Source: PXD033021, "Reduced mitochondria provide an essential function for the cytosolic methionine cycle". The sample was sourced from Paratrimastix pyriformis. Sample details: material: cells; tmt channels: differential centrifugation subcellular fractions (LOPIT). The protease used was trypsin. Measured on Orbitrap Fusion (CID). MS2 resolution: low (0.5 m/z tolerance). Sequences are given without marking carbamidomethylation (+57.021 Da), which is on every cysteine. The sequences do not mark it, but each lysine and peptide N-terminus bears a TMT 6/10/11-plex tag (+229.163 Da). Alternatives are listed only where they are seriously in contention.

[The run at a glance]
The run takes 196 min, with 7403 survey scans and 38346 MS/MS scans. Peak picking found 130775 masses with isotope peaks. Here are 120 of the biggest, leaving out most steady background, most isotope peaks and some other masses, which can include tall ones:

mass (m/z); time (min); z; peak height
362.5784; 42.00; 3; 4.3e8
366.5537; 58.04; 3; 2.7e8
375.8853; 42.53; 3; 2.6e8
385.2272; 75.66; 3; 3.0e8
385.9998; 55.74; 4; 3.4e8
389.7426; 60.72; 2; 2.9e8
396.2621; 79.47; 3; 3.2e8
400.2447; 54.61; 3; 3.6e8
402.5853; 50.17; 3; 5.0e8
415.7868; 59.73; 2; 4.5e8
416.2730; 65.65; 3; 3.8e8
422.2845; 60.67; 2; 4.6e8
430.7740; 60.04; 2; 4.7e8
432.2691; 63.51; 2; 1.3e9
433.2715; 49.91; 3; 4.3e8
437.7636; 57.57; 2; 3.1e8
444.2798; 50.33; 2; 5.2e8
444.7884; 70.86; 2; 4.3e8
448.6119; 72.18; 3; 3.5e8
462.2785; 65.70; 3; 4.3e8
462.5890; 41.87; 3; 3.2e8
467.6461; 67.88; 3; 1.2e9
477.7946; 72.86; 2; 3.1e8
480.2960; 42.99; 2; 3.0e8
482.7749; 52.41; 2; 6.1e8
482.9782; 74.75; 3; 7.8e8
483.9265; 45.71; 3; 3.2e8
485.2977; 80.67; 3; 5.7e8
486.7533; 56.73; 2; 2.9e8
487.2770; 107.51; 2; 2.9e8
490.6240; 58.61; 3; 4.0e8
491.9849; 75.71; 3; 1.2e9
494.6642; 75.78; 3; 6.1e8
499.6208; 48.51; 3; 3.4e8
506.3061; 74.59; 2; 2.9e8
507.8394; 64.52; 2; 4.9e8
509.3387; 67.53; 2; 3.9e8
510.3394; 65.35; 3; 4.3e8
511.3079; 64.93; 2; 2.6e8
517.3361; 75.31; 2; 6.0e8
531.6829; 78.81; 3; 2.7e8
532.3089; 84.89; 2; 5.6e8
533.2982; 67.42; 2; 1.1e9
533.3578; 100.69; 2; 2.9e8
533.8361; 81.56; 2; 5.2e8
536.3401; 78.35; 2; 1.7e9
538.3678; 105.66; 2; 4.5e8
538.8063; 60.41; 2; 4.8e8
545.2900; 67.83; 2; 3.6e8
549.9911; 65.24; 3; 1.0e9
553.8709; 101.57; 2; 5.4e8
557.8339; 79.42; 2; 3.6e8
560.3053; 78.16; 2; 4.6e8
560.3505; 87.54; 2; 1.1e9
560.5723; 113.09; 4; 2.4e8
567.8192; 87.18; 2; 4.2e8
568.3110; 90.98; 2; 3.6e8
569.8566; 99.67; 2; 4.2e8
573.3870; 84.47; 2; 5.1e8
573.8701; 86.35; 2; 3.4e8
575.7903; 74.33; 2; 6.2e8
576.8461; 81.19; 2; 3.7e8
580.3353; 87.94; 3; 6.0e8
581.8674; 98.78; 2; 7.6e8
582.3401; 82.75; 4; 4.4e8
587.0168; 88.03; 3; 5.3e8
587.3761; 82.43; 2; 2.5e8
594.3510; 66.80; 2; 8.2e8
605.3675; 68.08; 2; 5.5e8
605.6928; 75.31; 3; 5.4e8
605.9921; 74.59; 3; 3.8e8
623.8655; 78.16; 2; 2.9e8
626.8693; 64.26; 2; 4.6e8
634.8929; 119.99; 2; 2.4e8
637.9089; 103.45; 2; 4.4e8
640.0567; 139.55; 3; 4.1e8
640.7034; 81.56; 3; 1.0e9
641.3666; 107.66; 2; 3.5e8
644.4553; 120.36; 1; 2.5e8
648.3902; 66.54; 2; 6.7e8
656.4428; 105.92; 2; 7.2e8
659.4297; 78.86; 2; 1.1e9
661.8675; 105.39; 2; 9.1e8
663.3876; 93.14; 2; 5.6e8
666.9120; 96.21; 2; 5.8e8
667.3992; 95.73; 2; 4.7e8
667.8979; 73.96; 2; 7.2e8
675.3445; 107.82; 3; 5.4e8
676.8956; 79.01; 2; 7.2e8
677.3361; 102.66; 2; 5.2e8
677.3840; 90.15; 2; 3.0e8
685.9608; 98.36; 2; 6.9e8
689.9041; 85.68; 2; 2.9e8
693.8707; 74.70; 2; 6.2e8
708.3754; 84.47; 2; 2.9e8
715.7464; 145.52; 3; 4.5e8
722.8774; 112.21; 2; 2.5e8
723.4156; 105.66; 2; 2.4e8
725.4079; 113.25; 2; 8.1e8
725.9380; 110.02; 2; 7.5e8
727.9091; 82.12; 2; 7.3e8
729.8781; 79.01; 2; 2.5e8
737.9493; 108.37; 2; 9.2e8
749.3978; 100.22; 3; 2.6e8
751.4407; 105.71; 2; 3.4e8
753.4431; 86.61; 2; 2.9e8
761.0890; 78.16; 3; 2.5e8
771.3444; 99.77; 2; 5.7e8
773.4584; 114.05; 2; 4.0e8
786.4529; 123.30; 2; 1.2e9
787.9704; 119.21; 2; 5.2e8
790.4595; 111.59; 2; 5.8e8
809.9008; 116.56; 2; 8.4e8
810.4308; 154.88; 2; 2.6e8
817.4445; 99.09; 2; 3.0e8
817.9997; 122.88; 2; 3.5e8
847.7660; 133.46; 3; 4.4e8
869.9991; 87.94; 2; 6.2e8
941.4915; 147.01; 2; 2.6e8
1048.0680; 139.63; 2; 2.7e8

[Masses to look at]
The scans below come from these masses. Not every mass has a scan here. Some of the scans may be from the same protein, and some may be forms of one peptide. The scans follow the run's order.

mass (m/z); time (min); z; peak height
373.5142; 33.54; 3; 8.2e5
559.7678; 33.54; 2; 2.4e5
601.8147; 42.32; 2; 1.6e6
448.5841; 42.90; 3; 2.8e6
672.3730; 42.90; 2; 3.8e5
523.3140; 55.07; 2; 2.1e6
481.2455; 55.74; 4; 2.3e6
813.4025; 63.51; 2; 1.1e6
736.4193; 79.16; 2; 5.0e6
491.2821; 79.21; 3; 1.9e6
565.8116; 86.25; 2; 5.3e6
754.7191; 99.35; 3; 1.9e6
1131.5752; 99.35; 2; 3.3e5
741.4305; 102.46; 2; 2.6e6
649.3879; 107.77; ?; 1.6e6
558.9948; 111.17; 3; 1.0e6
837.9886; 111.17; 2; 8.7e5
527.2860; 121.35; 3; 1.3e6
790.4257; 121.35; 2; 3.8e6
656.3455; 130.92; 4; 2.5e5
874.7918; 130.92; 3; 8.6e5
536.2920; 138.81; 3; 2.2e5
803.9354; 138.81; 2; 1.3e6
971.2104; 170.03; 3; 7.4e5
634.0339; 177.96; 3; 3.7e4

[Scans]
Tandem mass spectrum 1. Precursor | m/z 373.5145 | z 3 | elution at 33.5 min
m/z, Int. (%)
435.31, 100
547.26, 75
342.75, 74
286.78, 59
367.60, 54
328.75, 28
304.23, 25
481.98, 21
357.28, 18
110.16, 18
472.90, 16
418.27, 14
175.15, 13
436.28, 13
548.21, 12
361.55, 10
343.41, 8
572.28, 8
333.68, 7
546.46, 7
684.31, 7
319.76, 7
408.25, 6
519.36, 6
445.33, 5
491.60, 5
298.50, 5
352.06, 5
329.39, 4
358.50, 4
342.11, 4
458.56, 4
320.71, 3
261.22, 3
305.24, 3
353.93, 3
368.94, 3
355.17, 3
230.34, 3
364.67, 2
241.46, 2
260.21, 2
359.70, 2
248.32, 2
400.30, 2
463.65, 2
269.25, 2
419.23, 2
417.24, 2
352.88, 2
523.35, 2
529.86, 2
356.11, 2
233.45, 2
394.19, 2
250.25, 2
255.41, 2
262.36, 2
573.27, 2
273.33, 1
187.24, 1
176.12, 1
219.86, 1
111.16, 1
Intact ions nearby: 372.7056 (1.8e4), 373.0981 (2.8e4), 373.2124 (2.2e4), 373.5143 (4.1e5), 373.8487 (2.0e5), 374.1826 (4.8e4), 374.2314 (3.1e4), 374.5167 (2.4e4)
Best hit: MGEHMER
ID confidence: very high
Not ruled out: -
Assignments:
y1 175.15
y2 304.23
y3 435.31
y4 572.28
y4++ 286.78
b2 418.27
b3 547.26
b4 684.31
b4++ 342.75
b5++ 408.25
b6++ 472.90
a3 519.36
precursor-H2O+++ 367.60
immonium H 110.16
b2 M+1 419.23
y3 M+1 436.28
b3 M+1 548.21
y4 M+1 573.27

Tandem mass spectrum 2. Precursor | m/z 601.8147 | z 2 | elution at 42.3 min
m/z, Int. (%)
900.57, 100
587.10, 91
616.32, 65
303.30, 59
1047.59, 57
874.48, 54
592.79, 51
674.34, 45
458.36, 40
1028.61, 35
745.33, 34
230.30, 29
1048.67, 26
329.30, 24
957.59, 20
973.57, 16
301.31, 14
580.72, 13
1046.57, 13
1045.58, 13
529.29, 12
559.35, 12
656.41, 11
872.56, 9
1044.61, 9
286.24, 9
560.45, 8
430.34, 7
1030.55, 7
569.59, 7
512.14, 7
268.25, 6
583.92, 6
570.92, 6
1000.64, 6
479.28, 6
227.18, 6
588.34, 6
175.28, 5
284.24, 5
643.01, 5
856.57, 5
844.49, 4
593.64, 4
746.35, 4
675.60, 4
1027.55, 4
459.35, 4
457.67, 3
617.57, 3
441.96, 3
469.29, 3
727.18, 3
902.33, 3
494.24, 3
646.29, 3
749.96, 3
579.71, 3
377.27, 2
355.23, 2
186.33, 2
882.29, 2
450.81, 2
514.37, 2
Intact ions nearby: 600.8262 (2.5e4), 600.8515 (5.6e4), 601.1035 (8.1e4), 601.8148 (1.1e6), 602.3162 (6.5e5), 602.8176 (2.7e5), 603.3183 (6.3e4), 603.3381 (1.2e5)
Best hit: VEESPEGAR
ID confidence: very high
Not ruled out: -
Assignments:
y1 175.28
y3 303.30
y5 529.29
y6 616.32
y7 745.33
y8 874.48
b1 329.30
b2 458.36
b3 587.10
b4 674.34
b6 900.57
b7 957.59
b8 1028.61
y3-NH3 286.24
y8-H2O 856.57
b4-H2O 656.41
a1 301.31
a2 430.34
a3 559.35
a6 872.56
a8 1000.64
precursor-H2O++ 592.79
b2 M+1 459.35
y7 M+1 746.35

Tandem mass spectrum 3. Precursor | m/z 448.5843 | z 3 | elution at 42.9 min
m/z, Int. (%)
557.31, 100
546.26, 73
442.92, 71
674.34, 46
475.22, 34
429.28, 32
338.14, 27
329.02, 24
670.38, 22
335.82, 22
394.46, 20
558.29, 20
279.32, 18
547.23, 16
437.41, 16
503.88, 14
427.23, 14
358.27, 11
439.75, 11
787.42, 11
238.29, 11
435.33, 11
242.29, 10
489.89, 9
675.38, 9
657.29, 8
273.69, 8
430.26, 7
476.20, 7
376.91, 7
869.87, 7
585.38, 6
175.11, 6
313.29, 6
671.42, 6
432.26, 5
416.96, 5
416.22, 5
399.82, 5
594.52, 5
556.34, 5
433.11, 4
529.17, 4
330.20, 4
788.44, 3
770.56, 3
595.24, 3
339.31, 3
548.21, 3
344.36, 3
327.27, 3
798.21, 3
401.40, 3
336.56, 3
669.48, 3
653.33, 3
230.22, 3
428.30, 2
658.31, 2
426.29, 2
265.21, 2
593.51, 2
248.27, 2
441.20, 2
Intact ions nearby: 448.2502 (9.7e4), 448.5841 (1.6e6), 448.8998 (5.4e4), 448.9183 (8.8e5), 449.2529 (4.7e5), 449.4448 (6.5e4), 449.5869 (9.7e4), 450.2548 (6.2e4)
Best hit: GAAQLQAHYR
ID confidence: very high
Not ruled out: -
Assignments:
y1 175.11
y2 338.14
y3 475.22
y3++ 238.29
y4 546.26
y5 674.34
y6 787.42
y6++ 394.46
b2 358.27
b3 429.28
b4 557.31
b4++ 279.32
b5 670.38
b5++ 335.82
b6++ 399.82
b7++ 435.33
b8++ 503.88
b9++ 585.38
y5-NH3 657.29
precursor-H2O+++ 442.92
b3 M+1 430.26
y3 M+1 476.20
y4 M+1 547.23
b4 M+1 558.29
y5-NH3 M+1 658.31
b5 M+1 671.42
y5 M+1 675.38
y6 M+1 788.44

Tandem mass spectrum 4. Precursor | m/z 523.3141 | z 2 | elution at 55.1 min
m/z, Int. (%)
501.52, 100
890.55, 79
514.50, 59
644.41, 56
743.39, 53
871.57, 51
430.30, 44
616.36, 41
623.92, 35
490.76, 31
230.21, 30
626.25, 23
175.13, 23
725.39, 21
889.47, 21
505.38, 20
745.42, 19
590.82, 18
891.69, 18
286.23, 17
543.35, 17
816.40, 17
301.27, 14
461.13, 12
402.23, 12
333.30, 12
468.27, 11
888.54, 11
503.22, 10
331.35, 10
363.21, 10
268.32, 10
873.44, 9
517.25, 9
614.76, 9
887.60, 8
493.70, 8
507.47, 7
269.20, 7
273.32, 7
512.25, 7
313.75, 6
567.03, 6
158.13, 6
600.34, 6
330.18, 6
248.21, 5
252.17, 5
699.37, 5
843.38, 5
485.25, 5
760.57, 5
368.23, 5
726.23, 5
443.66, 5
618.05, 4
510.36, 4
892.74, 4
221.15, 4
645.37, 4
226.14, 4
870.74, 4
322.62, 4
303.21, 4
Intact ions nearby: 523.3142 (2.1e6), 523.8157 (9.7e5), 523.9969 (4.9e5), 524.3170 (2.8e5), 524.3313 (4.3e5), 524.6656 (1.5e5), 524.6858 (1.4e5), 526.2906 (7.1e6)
Best hit: AELTVQR
ID confidence: very high
Not ruled out: -
Assignments:
y1 175.13
y2 303.21
y4 503.22
y4++ 252.17
y5 616.36
y6 745.42
b1 301.27
b2 430.30
b3 543.35
b4 644.41
b5 743.39
b6 871.57
y1-NH3 158.13
y2-NH3 286.23
y4-H2O 485.25
b5-H2O 725.39
a1 273.32
y3 or a2 402.23
precursor-H2O++ 514.50
b4 M+1 645.37
b5-H2O M+1 726.23

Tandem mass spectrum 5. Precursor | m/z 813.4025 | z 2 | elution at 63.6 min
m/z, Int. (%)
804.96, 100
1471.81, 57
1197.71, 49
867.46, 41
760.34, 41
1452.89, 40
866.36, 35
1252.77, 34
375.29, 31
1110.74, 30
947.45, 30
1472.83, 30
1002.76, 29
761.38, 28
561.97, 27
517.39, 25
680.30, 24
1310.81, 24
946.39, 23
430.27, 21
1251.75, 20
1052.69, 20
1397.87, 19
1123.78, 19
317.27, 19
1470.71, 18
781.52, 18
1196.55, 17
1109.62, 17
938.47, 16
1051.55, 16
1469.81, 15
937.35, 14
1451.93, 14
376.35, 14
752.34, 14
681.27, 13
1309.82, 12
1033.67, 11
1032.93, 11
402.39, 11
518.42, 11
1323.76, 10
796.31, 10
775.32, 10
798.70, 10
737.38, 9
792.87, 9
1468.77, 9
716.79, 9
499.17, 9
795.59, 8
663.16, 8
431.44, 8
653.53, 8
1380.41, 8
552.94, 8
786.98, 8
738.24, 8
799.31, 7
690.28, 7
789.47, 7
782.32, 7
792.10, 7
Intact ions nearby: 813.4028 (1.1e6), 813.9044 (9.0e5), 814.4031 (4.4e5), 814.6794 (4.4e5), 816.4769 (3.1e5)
Best hit: SLSYGEANAEAER
ID confidence: very high
Not ruled out: -
Assignments:
y3 375.29
y7 760.34
y9 946.39
y10 1109.62
y11 1196.55
y12 1309.82
b1 317.27
b2 430.27
b3 517.39
b4 680.30
b5 737.38
b6 866.36
b7 937.35
b8 1051.55
b10 1251.75
b3-H2O 499.17
a2 402.39
b2 M+1 431.44
b3 M+1 518.42
b4 M+1 681.27

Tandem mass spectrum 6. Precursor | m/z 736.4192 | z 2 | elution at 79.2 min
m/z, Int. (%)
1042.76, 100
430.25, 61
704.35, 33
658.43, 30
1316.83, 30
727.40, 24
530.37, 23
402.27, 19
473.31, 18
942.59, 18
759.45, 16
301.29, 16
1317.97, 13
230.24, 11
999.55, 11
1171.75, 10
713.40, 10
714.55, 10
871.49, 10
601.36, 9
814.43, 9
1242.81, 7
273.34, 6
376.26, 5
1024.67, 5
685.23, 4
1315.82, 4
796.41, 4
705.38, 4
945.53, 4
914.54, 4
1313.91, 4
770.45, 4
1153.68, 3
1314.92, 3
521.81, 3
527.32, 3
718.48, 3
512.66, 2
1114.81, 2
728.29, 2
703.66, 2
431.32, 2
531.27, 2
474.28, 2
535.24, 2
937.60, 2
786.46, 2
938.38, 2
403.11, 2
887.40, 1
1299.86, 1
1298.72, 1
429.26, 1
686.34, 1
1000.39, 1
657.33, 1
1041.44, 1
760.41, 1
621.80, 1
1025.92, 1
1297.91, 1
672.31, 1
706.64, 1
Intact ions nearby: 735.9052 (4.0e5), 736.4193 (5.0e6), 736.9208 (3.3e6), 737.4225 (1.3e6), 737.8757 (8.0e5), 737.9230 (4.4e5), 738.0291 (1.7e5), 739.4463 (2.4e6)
Best hit: AEPWTGAGPK
ID confidence: very high
Not ruled out: -
Assignments:
y1 376.26
y2 473.31
y3 530.37
y4 601.36
y5 658.43
y6 759.45
y7 945.53
y8 1042.76
y8++ 521.81
y9 1171.75
b1 301.29
b2 430.25
b3 527.32
b4 713.40
b5 814.43
b6 871.49
b7 942.59
b8 999.55
y8-H2O 1024.67
y9-H2O 1153.68
b5-H2O 796.41
a1 273.34
a2 402.27
a7 914.54
precursor-H2O++ 727.40
b2 M+1 431.32
y2 M+1 474.28
y3 M+1 531.27
y6 M+1 760.41
b8 M+1 1000.39

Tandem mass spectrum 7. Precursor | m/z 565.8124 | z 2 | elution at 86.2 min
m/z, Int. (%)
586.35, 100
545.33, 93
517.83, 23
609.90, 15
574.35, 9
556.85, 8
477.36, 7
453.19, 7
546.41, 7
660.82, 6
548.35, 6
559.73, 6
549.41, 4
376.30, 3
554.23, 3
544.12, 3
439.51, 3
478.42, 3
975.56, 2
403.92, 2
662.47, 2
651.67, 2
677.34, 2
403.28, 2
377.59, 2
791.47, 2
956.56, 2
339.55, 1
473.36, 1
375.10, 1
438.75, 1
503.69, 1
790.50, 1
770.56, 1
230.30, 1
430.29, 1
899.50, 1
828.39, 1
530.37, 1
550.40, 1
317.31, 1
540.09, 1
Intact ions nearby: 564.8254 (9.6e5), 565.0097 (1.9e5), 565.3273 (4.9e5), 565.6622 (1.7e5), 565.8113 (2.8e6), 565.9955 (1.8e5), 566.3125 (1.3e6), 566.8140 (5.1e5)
Best hit: SLDPWAGR
ID confidence: very high
Not ruled out: -
Assignments:
y5 586.35
b3 545.33
precursor-H2O++ 556.85
b3 M+1 546.41

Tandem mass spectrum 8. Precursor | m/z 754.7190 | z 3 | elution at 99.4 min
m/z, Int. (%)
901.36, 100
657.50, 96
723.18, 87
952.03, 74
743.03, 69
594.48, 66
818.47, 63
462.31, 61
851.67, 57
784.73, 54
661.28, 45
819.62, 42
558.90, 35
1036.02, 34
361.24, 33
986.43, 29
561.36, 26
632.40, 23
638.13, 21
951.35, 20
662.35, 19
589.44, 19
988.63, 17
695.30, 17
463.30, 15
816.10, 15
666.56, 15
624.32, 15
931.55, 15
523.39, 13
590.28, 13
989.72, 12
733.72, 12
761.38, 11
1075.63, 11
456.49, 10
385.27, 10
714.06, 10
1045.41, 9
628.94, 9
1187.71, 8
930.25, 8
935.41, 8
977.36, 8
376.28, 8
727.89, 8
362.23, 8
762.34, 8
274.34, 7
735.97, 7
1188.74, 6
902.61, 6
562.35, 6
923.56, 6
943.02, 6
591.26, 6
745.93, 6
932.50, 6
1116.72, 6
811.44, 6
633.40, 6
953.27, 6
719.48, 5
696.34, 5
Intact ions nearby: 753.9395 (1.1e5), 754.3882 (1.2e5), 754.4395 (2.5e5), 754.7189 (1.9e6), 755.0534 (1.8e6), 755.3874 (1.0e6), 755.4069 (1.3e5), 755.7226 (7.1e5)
Best hit: DSSAAPTADAASGLGEAVTSVR
ID confidence: very high
Not ruled out: -
Assignments:
y2 274.34
y3 361.24
y4 462.31
y5 561.36
y6 632.40
y7 761.38
y8 818.47
y9 931.55
y10 988.63
y11 1075.63
b5 661.28
b9 1045.41
b9++ 523.39
b10 1116.72
b10++ 558.90
b11 1187.71
b11++ 594.48
b12++ 638.13
b13++ 666.56
b14++ 723.18
b16++ 816.10
b17++ 851.67
b18++ 901.36
b12-H2O++ 628.94
b13-H2O++ 657.50
b14-H2O++ 714.06
y3 M+1 362.23
y4 M+1 463.30
b5 M+1 662.35
y8 M+1 819.62
y9 M+1 932.50
y10 M+1 989.72
b11 M+1 1188.74

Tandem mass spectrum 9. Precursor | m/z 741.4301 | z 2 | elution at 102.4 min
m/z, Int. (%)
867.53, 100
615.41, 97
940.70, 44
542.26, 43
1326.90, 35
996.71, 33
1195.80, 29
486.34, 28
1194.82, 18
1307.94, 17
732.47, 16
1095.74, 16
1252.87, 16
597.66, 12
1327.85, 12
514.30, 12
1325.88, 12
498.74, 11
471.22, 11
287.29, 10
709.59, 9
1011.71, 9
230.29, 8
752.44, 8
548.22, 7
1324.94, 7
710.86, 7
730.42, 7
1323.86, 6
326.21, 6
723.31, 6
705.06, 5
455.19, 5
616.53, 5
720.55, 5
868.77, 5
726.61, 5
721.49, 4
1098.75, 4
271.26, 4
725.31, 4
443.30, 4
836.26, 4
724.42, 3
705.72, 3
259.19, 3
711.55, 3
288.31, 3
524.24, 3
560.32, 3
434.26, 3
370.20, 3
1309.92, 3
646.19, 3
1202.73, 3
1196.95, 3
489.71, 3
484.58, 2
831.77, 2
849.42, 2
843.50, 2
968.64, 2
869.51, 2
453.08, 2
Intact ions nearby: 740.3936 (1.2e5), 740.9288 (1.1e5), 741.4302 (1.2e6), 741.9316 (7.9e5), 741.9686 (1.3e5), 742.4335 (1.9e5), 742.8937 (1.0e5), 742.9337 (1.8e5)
Best hit: GPSAPLDEVVLR
ID confidence: very high
Not ruled out: -
Assignments:
y4 486.34
y5 615.41
y6 730.42
y7 843.50
y8 940.70
y9 1011.71
y10 1098.75
y11 1195.80
b1 287.29
b4 542.26
b6 752.44
b7 867.53
b8 996.71
b9 1095.74
b10 1194.82
b11 1307.94
y2-NH3 271.26
a1 259.19
a3 443.30
a4 514.30
a8 968.64
b3 or y8++ 471.22
precursor-H2O++ 732.47
y5 M+1 616.53
y11 M+1 1196.95

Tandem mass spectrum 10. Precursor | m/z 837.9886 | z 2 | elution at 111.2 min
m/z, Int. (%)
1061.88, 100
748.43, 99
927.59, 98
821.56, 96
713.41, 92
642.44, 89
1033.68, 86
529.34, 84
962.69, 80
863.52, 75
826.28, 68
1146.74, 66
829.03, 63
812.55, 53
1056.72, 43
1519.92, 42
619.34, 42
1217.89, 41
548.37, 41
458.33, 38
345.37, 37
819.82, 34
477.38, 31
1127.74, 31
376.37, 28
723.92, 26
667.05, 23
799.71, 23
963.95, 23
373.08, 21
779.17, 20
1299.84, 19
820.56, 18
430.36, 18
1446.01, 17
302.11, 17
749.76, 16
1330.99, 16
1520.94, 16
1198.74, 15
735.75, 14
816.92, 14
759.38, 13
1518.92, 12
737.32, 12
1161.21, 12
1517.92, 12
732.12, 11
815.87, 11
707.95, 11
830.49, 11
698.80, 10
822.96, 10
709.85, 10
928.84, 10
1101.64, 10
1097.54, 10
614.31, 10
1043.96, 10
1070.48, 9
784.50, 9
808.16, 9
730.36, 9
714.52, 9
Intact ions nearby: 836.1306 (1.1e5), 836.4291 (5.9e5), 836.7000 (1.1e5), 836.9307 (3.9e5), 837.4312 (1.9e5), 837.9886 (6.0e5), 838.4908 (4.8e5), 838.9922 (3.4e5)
Best hit: DLALAVDEAATK
ID confidence: very high
Not ruled out: -
Assignments:
y1 376.37
y2 477.38
y3 548.37
y4 619.34
y5 748.43
y6 863.52
y7 962.69
y8 1033.68
y9 1146.74
y10 1217.89
b1 345.37
b2 458.33
b3 529.34
b4 642.44
b5 713.41
b6 812.55
b7 927.59
b8 1056.72
b9 1127.74
b10 1198.74
b11 1299.84
a2 430.36
precursor-H2O++ 829.03
b5 M+1 714.52

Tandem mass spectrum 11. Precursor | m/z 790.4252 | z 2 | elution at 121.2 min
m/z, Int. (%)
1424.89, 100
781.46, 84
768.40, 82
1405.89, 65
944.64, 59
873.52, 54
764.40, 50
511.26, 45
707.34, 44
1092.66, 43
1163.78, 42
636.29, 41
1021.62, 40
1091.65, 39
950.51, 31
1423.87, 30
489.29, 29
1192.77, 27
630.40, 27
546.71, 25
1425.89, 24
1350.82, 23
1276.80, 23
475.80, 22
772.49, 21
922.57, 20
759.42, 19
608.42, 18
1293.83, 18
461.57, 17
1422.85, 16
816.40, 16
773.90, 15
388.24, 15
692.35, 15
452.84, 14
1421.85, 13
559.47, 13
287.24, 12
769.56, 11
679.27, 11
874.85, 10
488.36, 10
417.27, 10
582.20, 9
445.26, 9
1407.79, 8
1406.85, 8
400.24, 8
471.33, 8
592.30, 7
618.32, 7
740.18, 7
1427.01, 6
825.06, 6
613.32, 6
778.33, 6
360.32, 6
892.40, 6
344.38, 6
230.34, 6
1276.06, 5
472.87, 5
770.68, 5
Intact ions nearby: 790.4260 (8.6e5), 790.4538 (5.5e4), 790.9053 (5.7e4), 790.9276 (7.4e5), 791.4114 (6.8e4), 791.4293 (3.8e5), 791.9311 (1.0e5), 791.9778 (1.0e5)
Best hit: GTTFAGWAAALER
ID confidence: very high
Not ruled out: -
Assignments:
y3 417.27
y4 488.36
y5 559.47
y6 630.40
y7 816.40
y8 873.52
y9 944.64
y9++ 472.87
y10 1091.65
y10++ 546.71
y11 1192.77
y12 1293.83
b1 287.24
b2 388.24
b3 489.29
b4 636.29
b5 707.34
b6 764.40
b7 950.51
b8 1021.62
b9 1092.66
b10 1163.78
b11 1276.80
b12 1405.89
y6-NH3 613.32
b4-H2O 618.32
a2 360.32
a3 461.57
a4 608.42
a7 922.57
precursor-H2O++ 781.46
b12 M+1 1406.85

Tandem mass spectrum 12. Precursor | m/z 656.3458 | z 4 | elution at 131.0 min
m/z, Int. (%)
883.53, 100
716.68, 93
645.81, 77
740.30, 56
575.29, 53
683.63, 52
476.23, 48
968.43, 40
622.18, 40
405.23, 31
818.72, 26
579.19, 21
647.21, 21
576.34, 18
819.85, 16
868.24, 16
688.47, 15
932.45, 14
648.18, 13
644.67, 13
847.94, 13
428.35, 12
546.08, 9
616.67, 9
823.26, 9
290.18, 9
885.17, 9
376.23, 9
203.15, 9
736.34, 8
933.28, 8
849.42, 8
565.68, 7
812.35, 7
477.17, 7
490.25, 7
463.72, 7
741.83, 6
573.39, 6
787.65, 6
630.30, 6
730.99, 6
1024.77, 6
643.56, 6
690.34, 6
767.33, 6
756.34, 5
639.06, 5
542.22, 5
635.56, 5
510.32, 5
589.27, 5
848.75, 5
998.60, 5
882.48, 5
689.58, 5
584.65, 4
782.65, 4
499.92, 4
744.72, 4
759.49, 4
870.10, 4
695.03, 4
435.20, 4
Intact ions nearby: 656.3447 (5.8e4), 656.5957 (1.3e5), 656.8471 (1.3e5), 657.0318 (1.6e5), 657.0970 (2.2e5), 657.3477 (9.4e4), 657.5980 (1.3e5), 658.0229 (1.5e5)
Best hit: VAALSLAAGEDEHAAVEALVADDR
ID confidence: very high
Not ruled out: -
Assignments:
y2 290.18
y3 405.23
y3++ 203.15
y4 476.23
y5 575.29
y6 688.47
y7 759.49
b7++ 428.35
b15++ 818.72
b16++ 868.24
b17++ 932.45
b18++ 968.43
b19++ 1024.77
y4 M+1 477.17
y5 M+1 576.34
y6 M+1 689.58

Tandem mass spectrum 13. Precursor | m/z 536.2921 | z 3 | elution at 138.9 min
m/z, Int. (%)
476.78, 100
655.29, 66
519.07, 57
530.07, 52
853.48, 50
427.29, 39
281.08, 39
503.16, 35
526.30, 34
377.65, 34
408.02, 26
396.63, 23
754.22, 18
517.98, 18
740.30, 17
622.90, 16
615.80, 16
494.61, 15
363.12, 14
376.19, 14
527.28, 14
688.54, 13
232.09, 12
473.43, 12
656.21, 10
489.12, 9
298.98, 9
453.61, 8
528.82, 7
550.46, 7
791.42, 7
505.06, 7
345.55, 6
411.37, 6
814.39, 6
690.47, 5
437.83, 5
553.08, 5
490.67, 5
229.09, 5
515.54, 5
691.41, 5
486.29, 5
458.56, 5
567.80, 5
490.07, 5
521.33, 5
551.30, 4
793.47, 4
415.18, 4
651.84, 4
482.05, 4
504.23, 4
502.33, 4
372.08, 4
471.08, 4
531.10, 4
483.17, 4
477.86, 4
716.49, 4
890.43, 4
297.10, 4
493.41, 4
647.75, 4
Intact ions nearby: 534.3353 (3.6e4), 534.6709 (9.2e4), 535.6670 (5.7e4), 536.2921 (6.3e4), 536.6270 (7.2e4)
Best hit: WLPGGLVEYMGR
ID confidence: very high
Not ruled out: -
Assignments:
y2 232.09
y3 363.12
y4 526.30
y5 655.29
y6 754.22
y6++ 377.65
b5 740.30
b6 853.48
b6++ 427.29
b7++ 476.78
b9++ 622.90
b10++ 688.54
y4 M+1 527.28
y5 M+1 656.21

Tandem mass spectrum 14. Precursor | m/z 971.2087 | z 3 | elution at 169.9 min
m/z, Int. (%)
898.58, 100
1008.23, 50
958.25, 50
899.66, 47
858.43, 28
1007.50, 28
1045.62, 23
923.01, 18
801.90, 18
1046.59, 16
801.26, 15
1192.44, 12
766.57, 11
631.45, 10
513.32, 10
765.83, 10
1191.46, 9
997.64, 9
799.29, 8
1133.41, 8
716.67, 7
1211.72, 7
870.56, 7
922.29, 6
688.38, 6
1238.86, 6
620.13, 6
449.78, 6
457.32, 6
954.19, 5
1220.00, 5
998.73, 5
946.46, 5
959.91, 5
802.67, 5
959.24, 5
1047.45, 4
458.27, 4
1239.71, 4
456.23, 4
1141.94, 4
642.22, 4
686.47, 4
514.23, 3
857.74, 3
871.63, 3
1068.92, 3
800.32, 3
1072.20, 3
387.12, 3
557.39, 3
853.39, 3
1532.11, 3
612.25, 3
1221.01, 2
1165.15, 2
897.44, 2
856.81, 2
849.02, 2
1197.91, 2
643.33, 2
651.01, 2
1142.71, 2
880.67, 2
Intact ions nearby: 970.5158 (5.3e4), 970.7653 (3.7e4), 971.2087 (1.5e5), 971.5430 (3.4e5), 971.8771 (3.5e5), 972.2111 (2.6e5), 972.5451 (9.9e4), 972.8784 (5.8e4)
Best hit: DLPPYMVPSAMVAIEAVPLGPTGK
ID confidence: high
Not ruled out: -
Assignments:
y4 631.45
y5 688.38
y7 898.58
y7++ 449.78
y8 997.64
b6 946.46
b7 1045.62
b12++ 765.83
b13++ 801.90
b14++ 858.43
b16++ 958.25
b17++ 1007.50
y7-H2O 880.67
b9-H2O 1211.72
b14-H2O++ 849.02
y7 M+1 899.66
b7 M+1 1046.59

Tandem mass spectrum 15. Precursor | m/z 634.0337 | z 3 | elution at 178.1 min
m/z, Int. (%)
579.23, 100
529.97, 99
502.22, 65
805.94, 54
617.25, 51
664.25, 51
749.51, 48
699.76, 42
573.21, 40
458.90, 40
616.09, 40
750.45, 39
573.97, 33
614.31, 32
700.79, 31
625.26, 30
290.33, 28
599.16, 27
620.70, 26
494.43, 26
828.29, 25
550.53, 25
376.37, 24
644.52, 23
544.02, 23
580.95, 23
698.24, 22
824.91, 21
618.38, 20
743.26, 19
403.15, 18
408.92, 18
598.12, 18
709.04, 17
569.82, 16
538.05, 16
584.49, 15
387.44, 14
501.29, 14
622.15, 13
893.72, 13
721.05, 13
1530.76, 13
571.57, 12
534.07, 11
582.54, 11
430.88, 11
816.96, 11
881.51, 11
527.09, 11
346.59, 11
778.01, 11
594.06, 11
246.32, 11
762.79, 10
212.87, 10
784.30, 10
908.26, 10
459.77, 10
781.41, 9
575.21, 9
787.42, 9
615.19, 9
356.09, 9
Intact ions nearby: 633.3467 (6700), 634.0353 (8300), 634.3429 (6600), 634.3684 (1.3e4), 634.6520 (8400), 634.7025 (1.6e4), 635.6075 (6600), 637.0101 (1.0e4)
Best hit: GVTPGGAFAAVVAAVLDR
ID confidence: high
Not ruled out: -
Assignments:
y2 290.33
y3 403.15
y4 502.22
y5 573.21
y6 644.52
y7 743.26
b4 584.49
b8++ 458.90
b9++ 494.43
b10++ 529.97
b11++ 579.23
b13++ 664.25
b14++ 699.76
b15++ 749.51
b16++ 805.94

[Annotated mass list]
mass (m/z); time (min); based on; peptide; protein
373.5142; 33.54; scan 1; MGEHMER; Linear gramicidin synthase subunit C (A0ABQ8UQN4)
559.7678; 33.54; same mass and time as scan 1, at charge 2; MGEHMER; Linear gramicidin synthase subunit C (A0ABQ8UQN4)
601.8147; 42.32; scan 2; VEESPEGAR; Linear gramicidin synthase subunit C (A0ABQ8UQN4)
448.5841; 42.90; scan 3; GAAQLQAHYR; Linear gramicidin synthase subunit C (A0ABQ8UQN4)
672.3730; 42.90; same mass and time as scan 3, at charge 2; GAAQLQAHYR; Linear gramicidin synthase subunit C (A0ABQ8UQN4)
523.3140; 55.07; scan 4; AELTVQR; Linear gramicidin synthase subunit C (A0ABQ8UQN4)
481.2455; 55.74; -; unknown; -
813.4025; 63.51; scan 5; SLSYGEANAEAER; Linear gramicidin synthase subunit C (A0ABQ8UQN4)
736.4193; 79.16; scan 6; AEPWTGAGPK; Linear gramicidin synthase subunit C (A0ABQ8UQN4)
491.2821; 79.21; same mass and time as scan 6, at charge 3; AEPWTGAGPK; Linear gramicidin synthase subunit C (A0ABQ8UQN4)
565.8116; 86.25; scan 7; SLDPWAGR; Linear gramicidin synthase subunit C (A0ABQ8UQN4)
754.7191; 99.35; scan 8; DSSAAPTADAASGLGEAVTSVR; Linear gramicidin synthase subunit C (A0ABQ8UQN4)
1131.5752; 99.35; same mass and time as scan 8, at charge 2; DSSAAPTADAASGLGEAVTSVR; Linear gramicidin synthase subunit C (A0ABQ8UQN4)
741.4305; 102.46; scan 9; GPSAPLDEVVLR; Linear gramicidin synthase subunit C (A0ABQ8UQN4)
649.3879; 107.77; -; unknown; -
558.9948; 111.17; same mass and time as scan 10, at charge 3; DLALAVDEAATK; Linear gramicidin synthase subunit C (A0ABQ8UQN4)
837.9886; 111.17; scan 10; DLALAVDEAATK; Linear gramicidin synthase subunit C (A0ABQ8UQN4)
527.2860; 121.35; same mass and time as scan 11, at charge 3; GTTFAGWAAALER; Linear gramicidin synthase subunit C (A0ABQ8UQN4)
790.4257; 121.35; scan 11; GTTFAGWAAALER; Linear gramicidin synthase subunit C (A0ABQ8UQN4)
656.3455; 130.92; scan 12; VAALSLAAGEDEHAAVEALVADDR; Linear gramicidin synthase subunit C (A0ABQ8UQN4)
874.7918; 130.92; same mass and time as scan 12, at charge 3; VAALSLAAGEDEHAAVEALVADDR; Linear gramicidin synthase subunit C (A0ABQ8UQN4)
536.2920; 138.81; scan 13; WLPGGLVEYMGR; Linear gramicidin synthase subunit C (A0ABQ8UQN4)
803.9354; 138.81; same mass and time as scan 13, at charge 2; WLPGGLVEYMGR; Linear gramicidin synthase subunit C (A0ABQ8UQN4)
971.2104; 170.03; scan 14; DLPPYMVPSAMVAIEAVPLGPTGK; Linear gramicidin synthase subunit C (A0ABQ8UQN4)
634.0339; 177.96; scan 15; GVTPGGAFAAVVAAVLDR; Linear gramicidin synthase subunit C (A0ABQ8UQN4)

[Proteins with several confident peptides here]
- Scans 1, 2, 3, 4, 5, 6, 7, 8, 9, 10, 11, 12, 13, 14 and 15: 15 peptides of Linear gramicidin synthase subunit C (PAPYR_2616, A0ABQ8UQN4). These scans cover residues 285-296, 470-487, 535-546, 1464-1470, 1536-1548, 1887-1893, 2134-2142, 2280-2287, 2358-2380, 3133-3142, 4426-4437, 4513-4536, 5068-5089 and 5319-5342 of its 11905 residues.